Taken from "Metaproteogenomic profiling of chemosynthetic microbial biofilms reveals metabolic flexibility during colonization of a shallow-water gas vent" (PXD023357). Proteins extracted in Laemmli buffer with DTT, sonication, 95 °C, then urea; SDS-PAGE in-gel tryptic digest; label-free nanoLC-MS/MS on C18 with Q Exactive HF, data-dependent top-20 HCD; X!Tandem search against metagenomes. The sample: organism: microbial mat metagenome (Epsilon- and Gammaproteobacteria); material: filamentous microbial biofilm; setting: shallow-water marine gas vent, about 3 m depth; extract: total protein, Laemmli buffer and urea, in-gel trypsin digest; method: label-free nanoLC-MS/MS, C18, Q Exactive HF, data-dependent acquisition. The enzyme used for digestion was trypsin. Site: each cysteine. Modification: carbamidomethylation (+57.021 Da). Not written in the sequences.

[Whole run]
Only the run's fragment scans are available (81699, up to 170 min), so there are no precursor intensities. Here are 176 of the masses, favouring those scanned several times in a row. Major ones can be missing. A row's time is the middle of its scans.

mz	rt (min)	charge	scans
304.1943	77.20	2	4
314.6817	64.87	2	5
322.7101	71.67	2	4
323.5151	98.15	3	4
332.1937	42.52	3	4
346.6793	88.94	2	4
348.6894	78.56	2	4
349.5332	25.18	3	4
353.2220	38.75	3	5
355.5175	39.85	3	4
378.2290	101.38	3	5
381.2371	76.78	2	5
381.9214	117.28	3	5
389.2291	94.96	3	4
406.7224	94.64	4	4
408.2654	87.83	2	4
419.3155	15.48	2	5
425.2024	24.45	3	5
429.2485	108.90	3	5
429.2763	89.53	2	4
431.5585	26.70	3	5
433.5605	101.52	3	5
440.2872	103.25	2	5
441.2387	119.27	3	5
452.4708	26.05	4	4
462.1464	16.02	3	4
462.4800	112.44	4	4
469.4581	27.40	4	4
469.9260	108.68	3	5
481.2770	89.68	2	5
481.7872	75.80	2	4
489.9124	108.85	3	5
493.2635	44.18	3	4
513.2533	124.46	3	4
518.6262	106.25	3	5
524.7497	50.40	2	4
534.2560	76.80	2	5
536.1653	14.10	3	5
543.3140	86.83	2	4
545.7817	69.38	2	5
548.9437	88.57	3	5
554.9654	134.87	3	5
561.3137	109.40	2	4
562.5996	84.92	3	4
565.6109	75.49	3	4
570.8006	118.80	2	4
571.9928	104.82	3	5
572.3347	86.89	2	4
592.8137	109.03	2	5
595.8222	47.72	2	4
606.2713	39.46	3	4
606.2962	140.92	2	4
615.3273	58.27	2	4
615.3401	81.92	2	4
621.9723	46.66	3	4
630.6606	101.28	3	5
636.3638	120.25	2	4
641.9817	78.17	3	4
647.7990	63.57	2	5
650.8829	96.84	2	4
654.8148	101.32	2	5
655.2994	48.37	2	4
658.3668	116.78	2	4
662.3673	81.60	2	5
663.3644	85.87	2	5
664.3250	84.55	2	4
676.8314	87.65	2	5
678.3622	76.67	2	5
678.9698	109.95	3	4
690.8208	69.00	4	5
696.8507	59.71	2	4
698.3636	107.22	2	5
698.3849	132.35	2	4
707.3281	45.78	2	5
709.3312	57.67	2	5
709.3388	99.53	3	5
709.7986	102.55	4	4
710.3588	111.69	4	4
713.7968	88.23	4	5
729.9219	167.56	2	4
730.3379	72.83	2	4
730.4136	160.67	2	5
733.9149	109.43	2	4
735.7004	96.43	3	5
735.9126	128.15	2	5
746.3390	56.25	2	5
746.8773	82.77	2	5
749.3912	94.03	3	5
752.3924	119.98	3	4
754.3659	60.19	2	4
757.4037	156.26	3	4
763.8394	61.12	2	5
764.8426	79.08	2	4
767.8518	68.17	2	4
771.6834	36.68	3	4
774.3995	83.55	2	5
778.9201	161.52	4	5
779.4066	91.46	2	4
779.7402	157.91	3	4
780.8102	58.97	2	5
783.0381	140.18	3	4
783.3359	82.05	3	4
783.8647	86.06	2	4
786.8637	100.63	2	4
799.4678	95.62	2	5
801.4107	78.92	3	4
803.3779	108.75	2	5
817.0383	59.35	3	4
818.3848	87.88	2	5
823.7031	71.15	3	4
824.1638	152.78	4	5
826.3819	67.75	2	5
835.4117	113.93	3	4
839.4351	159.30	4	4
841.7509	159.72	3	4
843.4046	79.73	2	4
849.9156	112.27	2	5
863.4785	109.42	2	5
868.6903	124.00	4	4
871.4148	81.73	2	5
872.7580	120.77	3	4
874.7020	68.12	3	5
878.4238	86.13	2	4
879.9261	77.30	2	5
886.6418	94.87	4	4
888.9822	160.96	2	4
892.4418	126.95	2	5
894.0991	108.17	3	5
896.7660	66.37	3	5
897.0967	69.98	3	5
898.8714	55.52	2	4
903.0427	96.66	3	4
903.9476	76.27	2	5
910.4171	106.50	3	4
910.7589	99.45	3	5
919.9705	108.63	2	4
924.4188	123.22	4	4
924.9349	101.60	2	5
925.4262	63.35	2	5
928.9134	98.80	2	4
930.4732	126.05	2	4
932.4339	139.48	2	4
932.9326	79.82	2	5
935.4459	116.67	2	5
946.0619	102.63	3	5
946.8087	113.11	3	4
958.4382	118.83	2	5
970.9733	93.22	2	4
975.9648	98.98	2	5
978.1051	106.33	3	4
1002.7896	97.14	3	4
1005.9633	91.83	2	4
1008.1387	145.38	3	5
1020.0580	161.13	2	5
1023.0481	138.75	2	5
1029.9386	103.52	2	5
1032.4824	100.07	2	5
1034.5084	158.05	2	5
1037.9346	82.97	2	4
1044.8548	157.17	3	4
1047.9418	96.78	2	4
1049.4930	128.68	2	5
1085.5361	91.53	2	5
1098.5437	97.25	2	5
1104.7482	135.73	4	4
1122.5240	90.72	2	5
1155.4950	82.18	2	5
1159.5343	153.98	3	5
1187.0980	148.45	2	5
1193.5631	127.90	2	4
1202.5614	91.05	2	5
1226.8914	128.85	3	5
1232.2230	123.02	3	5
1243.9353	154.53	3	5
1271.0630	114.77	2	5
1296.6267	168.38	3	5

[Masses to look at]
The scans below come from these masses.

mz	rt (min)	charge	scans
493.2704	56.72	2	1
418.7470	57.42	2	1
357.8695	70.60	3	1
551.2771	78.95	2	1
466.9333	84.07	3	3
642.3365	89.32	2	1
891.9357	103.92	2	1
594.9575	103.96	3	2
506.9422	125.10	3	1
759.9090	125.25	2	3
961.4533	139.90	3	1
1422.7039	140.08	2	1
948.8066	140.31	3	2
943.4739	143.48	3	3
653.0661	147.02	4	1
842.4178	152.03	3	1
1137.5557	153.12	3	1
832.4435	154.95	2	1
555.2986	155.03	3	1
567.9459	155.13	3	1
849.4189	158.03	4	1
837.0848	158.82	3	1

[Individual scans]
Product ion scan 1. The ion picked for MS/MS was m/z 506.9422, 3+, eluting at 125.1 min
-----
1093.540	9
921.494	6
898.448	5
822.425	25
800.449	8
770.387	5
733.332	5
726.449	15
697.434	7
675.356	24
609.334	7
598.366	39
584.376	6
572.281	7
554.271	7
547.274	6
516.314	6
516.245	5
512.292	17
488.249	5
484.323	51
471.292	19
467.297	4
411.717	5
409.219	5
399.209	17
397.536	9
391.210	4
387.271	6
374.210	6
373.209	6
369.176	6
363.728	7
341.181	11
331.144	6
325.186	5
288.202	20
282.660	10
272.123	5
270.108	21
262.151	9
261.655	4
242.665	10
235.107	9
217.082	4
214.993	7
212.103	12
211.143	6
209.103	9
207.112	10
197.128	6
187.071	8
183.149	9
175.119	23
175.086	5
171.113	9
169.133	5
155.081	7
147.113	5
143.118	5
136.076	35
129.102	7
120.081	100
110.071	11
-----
What each peak is: y1 175.12; y2 288.20; y3 387.27; y4 484.32; y4++ 242.67; y5 598.37; y6 697.43; b2 235.11; y4-NH3 467.30; b7-H2O 733.33; a2 207.11; int AVC 331.14; Y immonium 136.08
Call: YAVCLGSAVNPVLR
Est. probability: 99%
Not ruled out: none found

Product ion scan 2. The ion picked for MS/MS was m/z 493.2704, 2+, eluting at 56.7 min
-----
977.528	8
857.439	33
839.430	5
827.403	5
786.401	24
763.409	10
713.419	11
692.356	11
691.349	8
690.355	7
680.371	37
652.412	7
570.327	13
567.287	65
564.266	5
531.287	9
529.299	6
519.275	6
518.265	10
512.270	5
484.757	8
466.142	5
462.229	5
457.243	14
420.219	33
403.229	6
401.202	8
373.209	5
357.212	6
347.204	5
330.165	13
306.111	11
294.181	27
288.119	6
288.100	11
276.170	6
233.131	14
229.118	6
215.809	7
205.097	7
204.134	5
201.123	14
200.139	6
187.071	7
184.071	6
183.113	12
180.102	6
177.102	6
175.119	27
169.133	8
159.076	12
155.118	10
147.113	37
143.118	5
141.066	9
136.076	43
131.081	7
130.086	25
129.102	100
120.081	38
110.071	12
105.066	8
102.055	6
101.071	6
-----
What each peak is: y1 147.11; y2 294.18; y3 457.24; y4 570.33; y6 786.40; y7 857.44; b2 200.14; b5 529.30; b6 692.36; b7 839.43; b7++ 420.22; y1-H2O 129.10; y1-NH3 130.09; y2-H2O 276.17; b2-NH3 183.11; b5-NH3 512.27; parent-NH3++ 484.76; int ATD 288.12; int TDL 330.17; int ATDL 401.20; F immonium 120.08; Y immonium 136.08
Call: KATDLYFK
Est. probability: 99%
Not ruled out: none found

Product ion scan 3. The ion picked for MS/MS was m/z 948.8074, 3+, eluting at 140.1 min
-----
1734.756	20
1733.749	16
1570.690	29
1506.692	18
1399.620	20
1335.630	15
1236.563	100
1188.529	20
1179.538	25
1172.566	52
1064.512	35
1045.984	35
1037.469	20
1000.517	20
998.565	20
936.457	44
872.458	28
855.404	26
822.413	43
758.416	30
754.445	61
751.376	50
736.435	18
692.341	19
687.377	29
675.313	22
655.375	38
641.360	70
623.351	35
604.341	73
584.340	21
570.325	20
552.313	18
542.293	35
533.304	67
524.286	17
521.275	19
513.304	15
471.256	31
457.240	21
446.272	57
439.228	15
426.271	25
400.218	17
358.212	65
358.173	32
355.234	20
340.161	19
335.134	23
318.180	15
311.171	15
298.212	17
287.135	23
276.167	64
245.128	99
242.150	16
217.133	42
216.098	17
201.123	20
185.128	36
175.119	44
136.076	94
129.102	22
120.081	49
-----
What each peak is: y1 175.12; y2 276.17; y4 446.27; y5 533.30; y6 604.34; y7 751.38; y8 822.41; y9 936.46; y10 1064.51; y11 1179.54; y12 1236.56; y13 1399.62; y15 1570.69; y16 1733.75; y19++ 1045.98; b2 185.13; b3 298.21; b5 513.30; b6 584.34; b7 655.38; b8 754.45; b10 998.57; y7-CH4SO 687.38; y8-CH4SO 758.42; y9-CH4SO 872.46; y10-CH4SO 1000.52; y12-CH4SO 1172.57; y13-CH4SO 1335.63; y15-CH4SO 1506.69; y19-NH3++ 1037.47; b8-H2O 736.44; int IS 201.12; int SQ 216.10; int PF-CO 217.13; int AAV 242.15; int PF 245.13; int SQA 287.14; int YGN 335.13; int SQAA 358.17; int PFI 358.21; int AISQ 400.22; int PFIY 521.28; int PFIYGN 692.34; F immonium 120.08; Y immonium 136.08; y16 isotope 1734.76
Call: LAISQAAVPFIYGNYGDQNAM(+15.99)ASGITR
Est. probability: 99%
Not ruled out: none found

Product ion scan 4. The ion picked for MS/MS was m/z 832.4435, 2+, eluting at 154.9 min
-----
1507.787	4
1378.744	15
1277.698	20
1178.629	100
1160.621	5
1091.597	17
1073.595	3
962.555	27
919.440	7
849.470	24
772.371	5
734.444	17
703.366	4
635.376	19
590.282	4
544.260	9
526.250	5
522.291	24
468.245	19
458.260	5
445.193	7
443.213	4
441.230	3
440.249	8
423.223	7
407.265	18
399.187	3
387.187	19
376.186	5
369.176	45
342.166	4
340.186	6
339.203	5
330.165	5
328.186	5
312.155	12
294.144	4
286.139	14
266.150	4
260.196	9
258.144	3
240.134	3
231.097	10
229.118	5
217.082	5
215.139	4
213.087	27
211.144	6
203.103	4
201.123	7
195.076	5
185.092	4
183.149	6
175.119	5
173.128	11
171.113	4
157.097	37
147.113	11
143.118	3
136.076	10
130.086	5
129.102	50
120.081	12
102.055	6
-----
What each peak is: y1 147.11; y2 260.20; y3 407.27; y4 522.29; y5 635.38; y6 734.44; y7 849.47; y8 962.56; y9 1091.60; y10 1178.63; y11 1277.70; y12 1378.74; y13 1507.79; b2 157.10; b3 286.14; b4 387.19; y1-NH3 130.09; y9-H2O 1073.60; y10-H2O 1160.62; b4-H2O 369.18; b5-H2O 468.25; a2 129.10; a3 258.14; int TV-CO 173.13; int TV 201.12; int ET-CO 203.10; int ET-H2O 213.09; int SE 217.08; int VE 229.12; int ET 231.10; int VET-H2O 312.16; int LDV 328.19; int VET 330.17; int IDF 376.19; int DVID 443.21; int SELD 445.19; E immonium 102.06; F immonium 120.08
Call: GVETVSELDVIDFLK
Est. probability: 99%
Not ruled out: none found

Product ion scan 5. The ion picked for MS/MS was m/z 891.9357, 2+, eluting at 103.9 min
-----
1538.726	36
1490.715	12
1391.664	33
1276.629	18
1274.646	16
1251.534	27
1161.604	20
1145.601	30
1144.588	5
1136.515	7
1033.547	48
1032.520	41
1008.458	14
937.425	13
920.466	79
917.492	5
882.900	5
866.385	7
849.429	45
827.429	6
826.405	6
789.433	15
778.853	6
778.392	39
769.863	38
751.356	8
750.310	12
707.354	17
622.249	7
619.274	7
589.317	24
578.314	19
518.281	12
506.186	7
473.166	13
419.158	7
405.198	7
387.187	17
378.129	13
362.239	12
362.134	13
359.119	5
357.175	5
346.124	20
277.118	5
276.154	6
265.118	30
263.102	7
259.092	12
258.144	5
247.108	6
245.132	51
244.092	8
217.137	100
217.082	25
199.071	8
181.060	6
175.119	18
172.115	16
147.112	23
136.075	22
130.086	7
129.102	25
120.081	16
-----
What each peak is: y1 147.11; y3 362.24; y5 578.31; y6 707.35; y7 778.39; y8 849.43; y9 920.47; y10 1033.55; y11 1161.60; y12 1276.63; y13 1391.66; y14 1538.73; y14++ 769.86; y15++ 826.41; b2 245.13; b5 622.25; b6 750.31; y1-H2O 129.10; y1-NH3 130.09; y11-NH3 1144.59; a2 217.14; int ES-H2O 199.07; int ES 217.08; int DQ 244.09; int FD 263.10; int ESE 346.12; int DQL 357.18; int DDQ 359.12; int FDD 378.13; int FDDQ 506.19; F immonium 120.08
Call: MIFDDQLAAAESESKK
Est. probability: 99%
Not ruled out: none found

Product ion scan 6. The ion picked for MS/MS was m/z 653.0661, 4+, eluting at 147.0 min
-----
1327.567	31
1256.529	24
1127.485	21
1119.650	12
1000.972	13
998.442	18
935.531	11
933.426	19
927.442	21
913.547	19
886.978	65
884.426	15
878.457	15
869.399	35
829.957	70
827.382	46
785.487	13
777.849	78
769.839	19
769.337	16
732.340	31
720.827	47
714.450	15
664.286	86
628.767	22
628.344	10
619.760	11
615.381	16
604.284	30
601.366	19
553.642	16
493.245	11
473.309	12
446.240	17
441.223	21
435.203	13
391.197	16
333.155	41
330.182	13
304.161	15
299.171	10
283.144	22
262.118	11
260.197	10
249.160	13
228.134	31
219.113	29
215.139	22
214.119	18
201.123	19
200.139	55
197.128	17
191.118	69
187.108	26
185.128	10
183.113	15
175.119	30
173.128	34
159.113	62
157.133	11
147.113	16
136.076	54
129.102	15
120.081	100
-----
What each peak is: y1 175.12; y2 304.16; y4 604.28; y5 732.34; y6 869.40; y6++ 435.20; y7 998.44; y8 1127.49; y9 1256.53; y9++ 628.77; y10 1327.57; y10++ 664.29; y11++ 720.83; y12++ 777.85; y13++ 827.38; y15++ 927.44; y16++ 1000.97; b2 219.11; b3 333.16; b4 446.24; y9-H2O++ 619.76; y12-NH3++ 769.34; a2 191.12; int LA-CO 157.13; int SL-CO 173.13; int SL-H2O 183.11; int LA 185.13; int NL-CO 200.14; int SL 201.12; int VN 214.12; int NL 228.13; int FN 262.12; int NLA 299.17; int NLY 391.20; F immonium 120.08; Y immonium 136.08; y12-NH3++ isotope 769.84
Call: AFNLYFSLVNLAEEEHQFH(+15.99)ER
Est. probability: 55%
Not ruled out: none found

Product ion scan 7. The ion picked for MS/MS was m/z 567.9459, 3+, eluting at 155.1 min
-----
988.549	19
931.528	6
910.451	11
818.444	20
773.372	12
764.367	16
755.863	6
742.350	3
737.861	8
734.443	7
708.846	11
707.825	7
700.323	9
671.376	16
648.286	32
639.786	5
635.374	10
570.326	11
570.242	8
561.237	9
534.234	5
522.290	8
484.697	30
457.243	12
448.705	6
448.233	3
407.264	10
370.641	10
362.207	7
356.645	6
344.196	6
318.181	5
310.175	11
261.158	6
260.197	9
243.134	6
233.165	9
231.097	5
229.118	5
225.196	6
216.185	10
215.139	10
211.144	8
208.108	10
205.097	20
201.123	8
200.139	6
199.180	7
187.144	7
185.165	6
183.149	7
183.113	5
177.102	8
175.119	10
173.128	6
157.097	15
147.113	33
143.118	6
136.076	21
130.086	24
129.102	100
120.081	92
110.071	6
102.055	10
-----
Against scan 4, this peptide measures about 37.94 Da heavier. The peaks in common include that scan's b2, y1, y2, y3, y4, y5 and y6.
What each peak is: y1 147.11; y2 260.20; y3 407.26; y4 522.29; y5 635.37; y6 734.44; y12++ 708.85; y13++ 773.37; b2 157.10; y1-NH3 130.09; y13-H2O++ 764.37; a2 129.10; int TV-CO 173.13; int TV-H2O 183.11; int TV 201.12; int VE 229.12; int ET 231.10; int FL-CO 233.17; int FL 261.16; E immonium 102.06; F immonium 120.08
Call: GVETVSELDVIDFLK plus a calcium ion in place of two protons (+37.947 Da), site not determined
Est. probability: 90%
Not ruled out: none found

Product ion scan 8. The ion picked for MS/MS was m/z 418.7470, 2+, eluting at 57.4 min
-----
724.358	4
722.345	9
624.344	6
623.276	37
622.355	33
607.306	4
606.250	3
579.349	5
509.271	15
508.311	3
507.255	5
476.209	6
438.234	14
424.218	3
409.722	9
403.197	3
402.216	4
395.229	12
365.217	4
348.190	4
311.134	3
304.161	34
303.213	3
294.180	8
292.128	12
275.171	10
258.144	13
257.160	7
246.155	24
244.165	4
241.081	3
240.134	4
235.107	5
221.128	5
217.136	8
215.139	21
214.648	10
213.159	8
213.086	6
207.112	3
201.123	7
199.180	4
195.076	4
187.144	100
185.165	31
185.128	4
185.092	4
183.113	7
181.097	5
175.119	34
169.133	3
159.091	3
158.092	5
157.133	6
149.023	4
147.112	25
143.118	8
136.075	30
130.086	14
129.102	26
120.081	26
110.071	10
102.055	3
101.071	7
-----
What each peak is: nothing assigned
Call: unassigned

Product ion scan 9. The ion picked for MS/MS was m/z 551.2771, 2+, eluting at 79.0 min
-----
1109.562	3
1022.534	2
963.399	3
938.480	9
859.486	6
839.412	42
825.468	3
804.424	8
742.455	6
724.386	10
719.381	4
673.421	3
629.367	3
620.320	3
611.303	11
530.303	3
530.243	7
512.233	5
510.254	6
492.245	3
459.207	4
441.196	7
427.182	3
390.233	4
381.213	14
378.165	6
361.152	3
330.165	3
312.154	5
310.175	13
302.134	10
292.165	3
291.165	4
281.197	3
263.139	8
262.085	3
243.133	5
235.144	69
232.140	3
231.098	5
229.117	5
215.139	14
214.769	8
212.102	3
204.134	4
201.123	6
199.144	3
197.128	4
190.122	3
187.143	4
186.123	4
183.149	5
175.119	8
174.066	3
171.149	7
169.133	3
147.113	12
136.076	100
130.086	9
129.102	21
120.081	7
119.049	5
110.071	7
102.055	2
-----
What each peak is: y1 147.11; y2 310.18; y3 381.21; y4 510.25; y5 611.30; y6 724.39; y7 839.41; y8 938.48; b2 263.14; b3 378.17; y1-H2O 129.10; y1-NH3 130.09; y2-H2O 292.17; y4-H2O 492.25; a2 235.14; int LT-CO 187.14; int LT-H2O 197.13; int DL-CO 201.12; int LT 215.14; int DL 229.12; int TE 231.10; int TEA 302.13; int DLT-H2O 312.15; int DLT 330.17; int DLTE 459.21; E immonium 102.06; Y immonium 136.08
Call: YVDLTEAYK
Est. probability: 99%
Not ruled out: none found

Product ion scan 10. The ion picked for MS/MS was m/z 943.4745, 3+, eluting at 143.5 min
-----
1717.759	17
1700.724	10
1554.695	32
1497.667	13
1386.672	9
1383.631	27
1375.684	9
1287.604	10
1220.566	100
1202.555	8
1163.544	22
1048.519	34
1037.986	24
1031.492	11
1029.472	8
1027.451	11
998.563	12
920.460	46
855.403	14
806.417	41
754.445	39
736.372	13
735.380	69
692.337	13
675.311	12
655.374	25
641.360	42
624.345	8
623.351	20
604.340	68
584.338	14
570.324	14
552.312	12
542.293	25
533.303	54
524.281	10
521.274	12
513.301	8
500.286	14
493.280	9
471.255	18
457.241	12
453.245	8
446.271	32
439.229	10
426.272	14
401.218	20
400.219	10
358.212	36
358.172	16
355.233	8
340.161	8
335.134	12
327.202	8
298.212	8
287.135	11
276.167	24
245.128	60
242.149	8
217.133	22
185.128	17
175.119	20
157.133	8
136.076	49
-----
Against scan 3, the neutral mass is about 16.00 Da lighter. Shared peaks include that scan's b7, b8, b10, y1, y2, y4, y5 and y6. Shifted by that mass: that scan's y7 to 735.38, y8 to 806.42, y9 to 920.46, y10 to 1048.52, y11 to 1163.54.
What each peak is: y1 175.12; y2 276.17; y4 446.27; y5 533.30; y6 604.34; y7 735.38; y8 806.42; y9 920.46; y10 1048.52; y11 1163.54; y12 1220.57; y13 1383.63; y14 1497.67; y15 1554.70; y16 1717.76; y19++ 1037.99; b2 185.13; b3 298.21; b5 513.30; b6 584.34; b7 655.37; b8 754.45; b10 998.56; y10-NH3 1031.49; y12-H2O 1202.56; y16-NH3 1700.72; y19-NH3++ 1029.47; a2 157.13; int PF-CO 217.13; int AAV 242.15; int PF 245.13; int SQA 287.14; int YGN 335.13; int SQAA 358.17; int PFI 358.21; int AISQ 400.22; int PFIY 521.27; int PFIYGN 692.34; Y immonium 136.08
Call: LAISQAAVPFIYGNYGDQNAMASGITR
Est. probability: 99%
Not ruled out: none found

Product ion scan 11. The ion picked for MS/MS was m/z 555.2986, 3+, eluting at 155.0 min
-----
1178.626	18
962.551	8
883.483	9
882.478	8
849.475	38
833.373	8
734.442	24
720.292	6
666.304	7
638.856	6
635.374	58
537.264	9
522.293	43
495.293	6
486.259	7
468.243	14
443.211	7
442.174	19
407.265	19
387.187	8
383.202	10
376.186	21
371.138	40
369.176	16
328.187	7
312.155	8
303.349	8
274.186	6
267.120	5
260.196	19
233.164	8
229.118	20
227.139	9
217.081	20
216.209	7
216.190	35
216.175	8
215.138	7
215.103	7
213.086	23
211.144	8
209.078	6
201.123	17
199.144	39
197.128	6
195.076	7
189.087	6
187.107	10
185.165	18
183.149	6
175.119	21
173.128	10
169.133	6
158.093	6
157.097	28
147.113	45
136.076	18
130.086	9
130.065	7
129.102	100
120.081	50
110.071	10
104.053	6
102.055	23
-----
The same neutral mass as scan 4, in a different charge state and at about the same time. The peaks in common include scan 4's y2, y3, y4, y5, y6, y7, y8 and y10.
What each peak is: y1 147.11; y2 260.20; y3 407.27; y4 522.29; y5 635.37; y6 734.44; y7 849.48; y8 962.55; y10 1178.63; b2 157.10; b4 387.19; b5 486.26; y1-NH3 130.09; b4-H2O 369.18; b5-H2O 468.24; a2 129.10; int TV-CO 173.13; int VS 187.11; int SE-CO 189.09; int TV 201.12; int DV 215.10; int SE 217.08; int VE 229.12; int LDV 328.19; int IDF 376.19; int DVID 443.21; E immonium 102.06; F immonium 120.08
Call: GVETVSELDVIDFLK
Est. probability: 99%
Not ruled out: none found

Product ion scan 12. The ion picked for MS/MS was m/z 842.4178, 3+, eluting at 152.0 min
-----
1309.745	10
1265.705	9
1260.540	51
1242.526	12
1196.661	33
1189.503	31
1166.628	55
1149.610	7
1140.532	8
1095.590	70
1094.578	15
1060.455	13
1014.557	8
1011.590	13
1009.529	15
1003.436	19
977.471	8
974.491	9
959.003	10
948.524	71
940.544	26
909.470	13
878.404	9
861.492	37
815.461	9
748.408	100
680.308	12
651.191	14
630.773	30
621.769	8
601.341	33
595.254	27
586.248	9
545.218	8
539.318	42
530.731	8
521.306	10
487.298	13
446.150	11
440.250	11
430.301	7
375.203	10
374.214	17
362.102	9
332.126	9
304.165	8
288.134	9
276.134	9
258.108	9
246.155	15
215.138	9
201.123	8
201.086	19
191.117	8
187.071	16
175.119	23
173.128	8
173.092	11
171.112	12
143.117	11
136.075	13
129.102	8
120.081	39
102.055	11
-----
What each peak is: y1 175.12; y2 246.16; y3 374.21; y4 487.30; y5 601.34; y6 748.41; y7 861.49; y8 948.52; y9 1095.59; y10 1166.63; y11 1265.71; b5 440.25; b6 539.32; b10 1003.44; b11 1060.46; b12 1189.50; b13 1260.54; y10-NH3 1149.61; b6-H2O 521.31; b13-H2O 1242.53; a2 171.11; int SI-CO 173.13; int GE 187.07; int SI 201.12; int GEA 258.11; int IFN 375.20; E immonium 102.06; F immonium 120.08
Call: TPGALVSM(+15.99)DDGEAVAFSIFNLQAR
Est. probability: 98%
Not ruled out: none found
Apparently also in the isolation window: AEMM(+15.99)QVMDDIGLTVMLGHHEVAQAQGEIGIK/4 at m/z 842.66, with b2 201.09; b3 332.13; y4 430.30; y8 815.46; y10 1014.56

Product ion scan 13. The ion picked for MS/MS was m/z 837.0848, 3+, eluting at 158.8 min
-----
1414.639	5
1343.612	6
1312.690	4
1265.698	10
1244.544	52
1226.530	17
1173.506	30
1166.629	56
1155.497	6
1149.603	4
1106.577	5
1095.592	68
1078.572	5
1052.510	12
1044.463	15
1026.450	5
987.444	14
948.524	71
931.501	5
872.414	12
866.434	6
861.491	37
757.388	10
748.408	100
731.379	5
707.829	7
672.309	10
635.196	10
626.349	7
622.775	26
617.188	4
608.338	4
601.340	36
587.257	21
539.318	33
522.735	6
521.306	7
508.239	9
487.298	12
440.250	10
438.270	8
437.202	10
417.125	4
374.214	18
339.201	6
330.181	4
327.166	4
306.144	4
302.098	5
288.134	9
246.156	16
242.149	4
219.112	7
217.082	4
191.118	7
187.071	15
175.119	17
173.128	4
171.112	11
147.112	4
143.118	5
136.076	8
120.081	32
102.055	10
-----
Compared with scan 12, this peptide measures about 16.00 Da lighter. Shared peaks include scan 12's y4, y5, y6, y7, y8, y9, y10 and y11. Moved by the same mass: that scan's b10 to 987.44, b11 to 1044.46, b12 to 1173.51, b13 to 1244.54.
What each peak is: y1 175.12; y2 246.16; y3 374.21; y4 487.30; y5 601.34; y6 748.41; y7 861.49; y8 948.52; y9 1095.59; y10 1166.63; y11 1265.70; b4 327.17; b5 440.25; b6 539.32; b7 626.35; b8 757.39; b9 872.41; b10 987.44; b11 1044.46; b12 1173.51; b13 1244.54; b14 1343.61; b15 1414.64; y6-NH3 731.38; y8-NH3 931.50; y9-NH3 1078.57; y10-NH3 1149.60; b6-H2O 521.31; b7-H2O 608.34; b11-H2O 1026.45; b12-H2O 1155.50; b13-H2O 1226.53; a2 171.11; int GE 187.07; int AF-CO 191.12; int AF 219.11; int LQ 242.15; int AFS-H2O 288.13; int DGE 302.10; int AFS 306.14; int PGAL 339.20; int DDGE 417.13; int PGALV 438.27; E immonium 102.06; F immonium 120.08
Call: TPGALVSMDDGEAVAFSIFNLQAR
Est. probability: 95%
Not ruled out: none found

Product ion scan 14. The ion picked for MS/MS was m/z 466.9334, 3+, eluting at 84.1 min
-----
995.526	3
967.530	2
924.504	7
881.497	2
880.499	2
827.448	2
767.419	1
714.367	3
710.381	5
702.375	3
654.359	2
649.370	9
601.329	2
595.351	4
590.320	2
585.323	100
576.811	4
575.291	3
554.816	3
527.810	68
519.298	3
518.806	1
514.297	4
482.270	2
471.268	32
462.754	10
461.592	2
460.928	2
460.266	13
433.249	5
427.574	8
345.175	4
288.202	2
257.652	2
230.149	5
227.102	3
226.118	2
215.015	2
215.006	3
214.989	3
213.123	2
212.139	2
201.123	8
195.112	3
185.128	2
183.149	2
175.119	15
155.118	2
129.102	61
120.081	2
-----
What each peak is: y1 175.12; y3 460.27; y4 575.29; y7++ 471.27; y8++ 527.81; y9++ 585.32; y10++ 649.37; y10+++ 433.25; b2 230.15; b3 345.18; y5-NH3 714.37; y6-NH3 827.45; y7-NH3 924.50; y7-NH3++ 462.75; y8-H2O++ 518.81; y8-NH3++ 519.30; y9-NH3++ 576.81; b2-H2O 212.14; b2-NH3 213.12; parent-H2O+++ 460.93; int PIRD 482.27; int PIRDWV 767.42
Call: TKDIPIRDWVR
Est. probability: 99%
Not ruled out: none found

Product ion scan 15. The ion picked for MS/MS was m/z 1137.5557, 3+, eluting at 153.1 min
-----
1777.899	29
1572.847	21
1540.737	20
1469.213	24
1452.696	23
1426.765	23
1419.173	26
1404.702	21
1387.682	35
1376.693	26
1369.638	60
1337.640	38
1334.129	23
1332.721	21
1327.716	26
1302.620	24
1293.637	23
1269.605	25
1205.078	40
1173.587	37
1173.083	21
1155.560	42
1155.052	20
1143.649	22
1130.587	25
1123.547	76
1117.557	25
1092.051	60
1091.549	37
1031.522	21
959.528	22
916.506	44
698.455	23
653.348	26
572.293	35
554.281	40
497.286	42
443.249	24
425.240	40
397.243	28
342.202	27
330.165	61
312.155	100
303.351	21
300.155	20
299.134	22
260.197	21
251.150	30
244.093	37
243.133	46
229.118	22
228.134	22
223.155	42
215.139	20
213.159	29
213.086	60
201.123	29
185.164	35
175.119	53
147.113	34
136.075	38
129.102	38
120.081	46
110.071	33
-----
What each peak is: y1 175.12; y8 916.51; y9 1031.52; y10 1130.59; y11 1293.64; y19++ 1123.55; y20++ 1205.08; y21++ 1269.61; y22++ 1334.13; y23++ 1369.64; y24++ 1419.17; b3 330.17; b4 443.25; b5 572.29; y12-CH4SO 1376.69; y19-CH4SO++ 1091.55; y20-CH4SO++ 1173.08; y23-CH4SO++ 1337.64; b2-H2O 213.09; b3-H2O 312.16; b4-H2O 425.24; b5-H2O 554.28; b6-H2O 653.35; int VI-CO 185.16; int TV 201.12; int VI 213.16; int LT 215.14; int EV 229.12; int IE 243.13; int EVA 300.16; int VIE 342.20; H immonium 110.07; Y immonium 136.08; y19-CH4SO++ isotope 1092.05; y20-CH4SO++ isotope 1173.59
Call: ETVIEVAEEYPEVELTHM(+15.99)YVDNAAMQLIR via the M+2 peak
Est. probability: 90%
Not ruled out: none found

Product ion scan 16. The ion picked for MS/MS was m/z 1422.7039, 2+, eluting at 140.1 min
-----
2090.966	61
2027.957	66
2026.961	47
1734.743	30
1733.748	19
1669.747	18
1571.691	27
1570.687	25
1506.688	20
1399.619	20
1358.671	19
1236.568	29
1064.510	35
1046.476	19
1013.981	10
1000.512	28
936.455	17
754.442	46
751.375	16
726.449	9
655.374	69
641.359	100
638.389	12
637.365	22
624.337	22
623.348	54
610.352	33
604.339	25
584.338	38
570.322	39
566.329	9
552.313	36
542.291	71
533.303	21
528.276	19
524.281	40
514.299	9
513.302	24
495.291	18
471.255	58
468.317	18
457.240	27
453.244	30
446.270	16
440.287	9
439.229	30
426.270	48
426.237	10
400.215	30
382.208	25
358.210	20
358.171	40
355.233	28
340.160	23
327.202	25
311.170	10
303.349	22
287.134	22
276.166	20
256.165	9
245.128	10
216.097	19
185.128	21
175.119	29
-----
Same neutral mass as scan 3, at another charge and at about the same time. Shared peaks include scan 3's y6, y7, y9, y10, y12, y13, y15 and y16.
What each peak is: y1 175.12; y2 276.17; y4 446.27; y5 533.30; y6 604.34; y7 751.38; y9 936.46; y10 1064.51; y12 1236.57; y13 1399.62; y15 1570.69; y16 1733.75; y19 2090.97; b2 185.13; b5 513.30; b6 584.34; b7 655.37; b8 754.44; y10-CH4SO 1000.51; y15-CH4SO 1506.69; y16-CH4SO 1669.75; y19-CH4SO 2026.96; b5-H2O 495.29; b6-H2O 566.33; b7-H2O 637.37; a8 726.45; int ASG 216.10; int SQA 287.13; int SQAA 358.17; int PFI 358.21; int AISQ 400.22; y15 isotope 1571.69; y16 isotope 1734.74; y19-CH4SO isotope 2027.96
Call: LAISQAAVPFIYGNYGDQNAM(+15.99)ASGITR
Est. probability: 99%
Not ruled out: none found

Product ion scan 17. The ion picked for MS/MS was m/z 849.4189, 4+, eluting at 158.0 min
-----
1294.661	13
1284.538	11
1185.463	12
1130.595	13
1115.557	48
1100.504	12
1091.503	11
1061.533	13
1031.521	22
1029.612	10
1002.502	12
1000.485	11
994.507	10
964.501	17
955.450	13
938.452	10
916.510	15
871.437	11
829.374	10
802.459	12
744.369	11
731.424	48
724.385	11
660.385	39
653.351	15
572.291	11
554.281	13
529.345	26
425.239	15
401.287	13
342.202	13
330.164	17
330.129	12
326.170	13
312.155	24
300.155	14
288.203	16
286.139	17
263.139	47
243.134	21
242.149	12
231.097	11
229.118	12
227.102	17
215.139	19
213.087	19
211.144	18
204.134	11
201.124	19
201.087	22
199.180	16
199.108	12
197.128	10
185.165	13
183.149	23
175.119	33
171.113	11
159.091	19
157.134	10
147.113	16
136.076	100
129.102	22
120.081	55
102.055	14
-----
What each peak is: y1 175.12; y2 288.20; y3 401.29; y4 529.35; y5 660.39; y6 731.42; y7 802.46; y8 916.51; y9 1031.52; y10 1130.60; y17++ 1002.50; y19++ 1115.56; b2 231.10; b3 330.16; b5 572.29; b8 871.44; b9 1000.49; b2-H2O 213.09; b3-H2O 312.16; b4-H2O 425.24; b5-H2O 554.28; b6-H2O 653.35; b7-H2O 724.39; a1 102.06; int VA 171.11; int LT-H2O 197.13; int PE-CO 199.11; int AE 201.09; int TV 201.12; int LT 215.14; int PE 227.10; int EV 229.12; int QL 242.15; int IE 243.13; int YV 263.14; int EVA 300.16; int PEV 326.17; int AEE 330.13; int VIE 342.20; Y immonium 136.08
Call: ETVIEVAEEYPEVELTHMYVDNAAMQLIR via the M+2 peak
Est. probability: 99%
Not ruled out: none found

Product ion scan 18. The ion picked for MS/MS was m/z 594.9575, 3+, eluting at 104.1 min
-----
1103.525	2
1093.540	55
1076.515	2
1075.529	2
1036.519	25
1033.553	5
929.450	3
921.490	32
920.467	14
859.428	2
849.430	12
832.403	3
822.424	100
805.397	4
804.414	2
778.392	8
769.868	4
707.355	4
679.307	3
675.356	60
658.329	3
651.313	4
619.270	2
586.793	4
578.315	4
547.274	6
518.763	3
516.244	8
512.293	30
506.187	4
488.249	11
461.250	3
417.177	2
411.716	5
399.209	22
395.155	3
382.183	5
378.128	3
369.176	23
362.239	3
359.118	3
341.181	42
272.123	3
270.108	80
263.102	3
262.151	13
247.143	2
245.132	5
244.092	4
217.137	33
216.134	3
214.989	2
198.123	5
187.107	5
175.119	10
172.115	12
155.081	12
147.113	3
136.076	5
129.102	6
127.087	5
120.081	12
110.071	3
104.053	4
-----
Same neutral mass as scan 5, in a different charge state and at about the same time. The peaks in common include scan 5's y3, y5, y6, y7, y8, y9, y10 and y14++.
What each peak is: y1 147.11; y3 362.24; y5 578.32; y6 707.36; y7 778.39; y8 849.43; y9 920.47; y10 1033.55; y14++ 769.87; b2 245.13; b10 1076.52; y1-H2O 129.10; y8-NH3 832.40; a2 217.14; M immonium 104.05; F immonium 120.08
Call: MIFDDQLAAAESESKK
Est. probability: 99%
Not ruled out: none found

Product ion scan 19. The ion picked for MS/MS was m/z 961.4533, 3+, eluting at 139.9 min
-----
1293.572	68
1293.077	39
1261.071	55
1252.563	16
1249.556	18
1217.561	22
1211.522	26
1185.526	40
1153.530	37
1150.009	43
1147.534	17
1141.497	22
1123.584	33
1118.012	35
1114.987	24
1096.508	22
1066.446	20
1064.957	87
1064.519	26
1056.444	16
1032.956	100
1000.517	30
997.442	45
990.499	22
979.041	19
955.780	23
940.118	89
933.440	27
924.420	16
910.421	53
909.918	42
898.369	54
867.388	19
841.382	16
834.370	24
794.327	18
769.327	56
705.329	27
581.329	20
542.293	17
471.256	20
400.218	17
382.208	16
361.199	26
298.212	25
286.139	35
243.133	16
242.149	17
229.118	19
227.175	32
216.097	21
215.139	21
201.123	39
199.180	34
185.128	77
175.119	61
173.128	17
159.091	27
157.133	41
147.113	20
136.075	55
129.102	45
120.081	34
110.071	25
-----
What each peak is: nothing assigned
Call: none found

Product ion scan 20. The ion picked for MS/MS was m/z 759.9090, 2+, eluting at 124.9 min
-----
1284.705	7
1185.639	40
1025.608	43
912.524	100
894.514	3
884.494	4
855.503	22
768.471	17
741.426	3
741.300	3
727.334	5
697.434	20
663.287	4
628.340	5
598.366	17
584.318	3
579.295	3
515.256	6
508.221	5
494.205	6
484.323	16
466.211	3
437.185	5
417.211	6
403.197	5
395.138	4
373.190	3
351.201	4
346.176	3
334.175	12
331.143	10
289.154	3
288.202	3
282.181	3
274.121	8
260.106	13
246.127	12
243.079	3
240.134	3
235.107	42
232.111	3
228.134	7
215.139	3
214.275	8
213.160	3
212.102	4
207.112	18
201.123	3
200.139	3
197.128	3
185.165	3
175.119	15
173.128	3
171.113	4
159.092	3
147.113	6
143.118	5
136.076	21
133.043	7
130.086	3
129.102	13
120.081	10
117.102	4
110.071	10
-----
Same neutral mass as scan 1, in a different charge state and at about the same time. The peaks in common include scan 1's b2, y1, y2, y4, y5 and y6.
What each peak is: y1 175.12; y2 288.20; y4 484.32; y5 598.37; y6 697.43; y7 768.47; y8 855.50; y9 912.52; y10 1025.61; y11 1185.64; y12 1284.71; b2 235.11; b3 334.18; b4 494.21; y9-H2O 894.51; y11-H2O++ 584.32; a2 207.11; a4 466.21; int AV-CO 143.12; int AV 171.11; int VL-CO 185.17; int PV 197.13; int NP 212.10; int VL 213.16; int VC-CO 232.11; int CL-CO 246.13; int VC 260.11; int CL 274.12; int AVC 331.14; int VCL 373.19; C(cam) immonium 133.04; Y immonium 136.08
Call: YAVCLGSAVNPVLR
Est. probability: 99%
Not ruled out: none found

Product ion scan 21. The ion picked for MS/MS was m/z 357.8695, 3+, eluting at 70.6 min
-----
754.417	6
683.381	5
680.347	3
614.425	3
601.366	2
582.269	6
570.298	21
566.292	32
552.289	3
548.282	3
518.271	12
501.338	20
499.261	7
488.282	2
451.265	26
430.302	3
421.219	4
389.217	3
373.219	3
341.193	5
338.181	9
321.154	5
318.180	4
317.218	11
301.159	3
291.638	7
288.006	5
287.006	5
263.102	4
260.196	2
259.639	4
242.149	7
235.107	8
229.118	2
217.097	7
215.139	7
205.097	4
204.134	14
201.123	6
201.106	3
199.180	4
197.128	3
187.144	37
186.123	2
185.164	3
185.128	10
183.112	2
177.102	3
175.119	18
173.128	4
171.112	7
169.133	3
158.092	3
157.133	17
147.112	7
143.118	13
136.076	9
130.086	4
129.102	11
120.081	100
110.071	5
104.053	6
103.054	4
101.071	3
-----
What each peak is: y1 147.11; y2 204.13; y3 341.19; y5 499.26; y6 570.30; y7 683.38; y8 754.42; b2 205.10; b3 318.18; b4 389.22; y1-H2O 129.10; y1-NH3 130.09; y2-H2O 186.12; y6-H2O 552.29; a2 177.10; int GIA 242.15; H immonium 110.07; F immonium 120.08
Call: FGIAIAGTHGK
Est. probability: 99%
Not ruled out: none found

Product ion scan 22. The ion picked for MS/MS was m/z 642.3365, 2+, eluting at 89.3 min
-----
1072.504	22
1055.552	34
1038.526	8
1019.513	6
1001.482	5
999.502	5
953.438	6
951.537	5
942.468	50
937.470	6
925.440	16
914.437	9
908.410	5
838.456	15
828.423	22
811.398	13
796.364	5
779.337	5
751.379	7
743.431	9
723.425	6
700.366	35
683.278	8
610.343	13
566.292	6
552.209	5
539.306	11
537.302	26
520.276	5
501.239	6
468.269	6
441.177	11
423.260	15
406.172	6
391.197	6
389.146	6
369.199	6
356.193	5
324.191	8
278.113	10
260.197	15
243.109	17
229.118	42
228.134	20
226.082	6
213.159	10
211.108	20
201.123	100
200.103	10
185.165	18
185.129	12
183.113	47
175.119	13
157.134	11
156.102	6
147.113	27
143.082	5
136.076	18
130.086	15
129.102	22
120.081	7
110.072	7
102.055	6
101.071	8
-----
What each peak is: y1 147.11; y2 260.20; y3 423.26; y4 537.30; y5 700.37; y6 828.42; y7 942.47; y8 1055.55; b2 229.12; y1-H2O 129.10; y1-NH3 130.09; y4-NH3 520.28; y6-NH3 811.40; y7-NH3 925.44; y8-NH3 1038.53; b2-H2O 211.11; b3-H2O 324.19; b5-H2O 566.29; a1 102.06; a2 201.12; int VL-CO 185.17; int VL 213.16; int LN 228.13; int NQ 243.11; int YN 278.11; int LNQ 356.19; int NYL 391.20; int NQY 406.17; int YNY 441.18; Q immonium 101.07; Y immonium 136.08
Call: EVLNQYNYLK
Est. probability: 99%
Not ruled out: none found

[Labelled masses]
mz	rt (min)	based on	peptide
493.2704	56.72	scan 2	KATDLYFK
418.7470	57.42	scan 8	unknown
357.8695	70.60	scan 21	FGIAIAGTHGK
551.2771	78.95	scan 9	YVDLTEAYK
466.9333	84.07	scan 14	TKDIPIRDWVR
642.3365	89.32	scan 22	EVLNQYNYLK
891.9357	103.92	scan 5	MIFDDQLAAAESESKK
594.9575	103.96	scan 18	MIFDDQLAAAESESKK
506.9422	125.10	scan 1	YAVCLGSAVNPVLR
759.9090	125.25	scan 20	YAVCLGSAVNPVLR
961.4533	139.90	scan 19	unknown
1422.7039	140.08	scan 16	LAISQAAVPFIYGNYGDQNAM(+15.99)ASGITR
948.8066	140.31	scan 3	LAISQAAVPFIYGNYGDQNAM(+15.99)ASGITR
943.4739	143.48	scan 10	LAISQAAVPFIYGNYGDQNAMASGITR
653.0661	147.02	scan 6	AFNLYFSLVNLAEEEHQFH(+15.99)ER (uncertain)
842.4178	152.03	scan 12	TPGALVSM(+15.99)DDGEAVAFSIFNLQAR
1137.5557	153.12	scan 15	ETVIEVAEEYPEVELTHM(+15.99)YVDNAAMQLIR via the M+2 peak
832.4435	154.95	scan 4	GVETVSELDVIDFLK
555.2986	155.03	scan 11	GVETVSELDVIDFLK
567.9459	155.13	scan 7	GVETVSELDVIDFLK with a calcium ion in place of two protons (+37.947 Da); the site is not settled
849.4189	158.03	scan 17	ETVIEVAEEYPEVELTHMYVDNAAMQLIR via the M+2 peak
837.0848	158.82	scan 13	TPGALVSMDDGEAVAFSIFNLQAR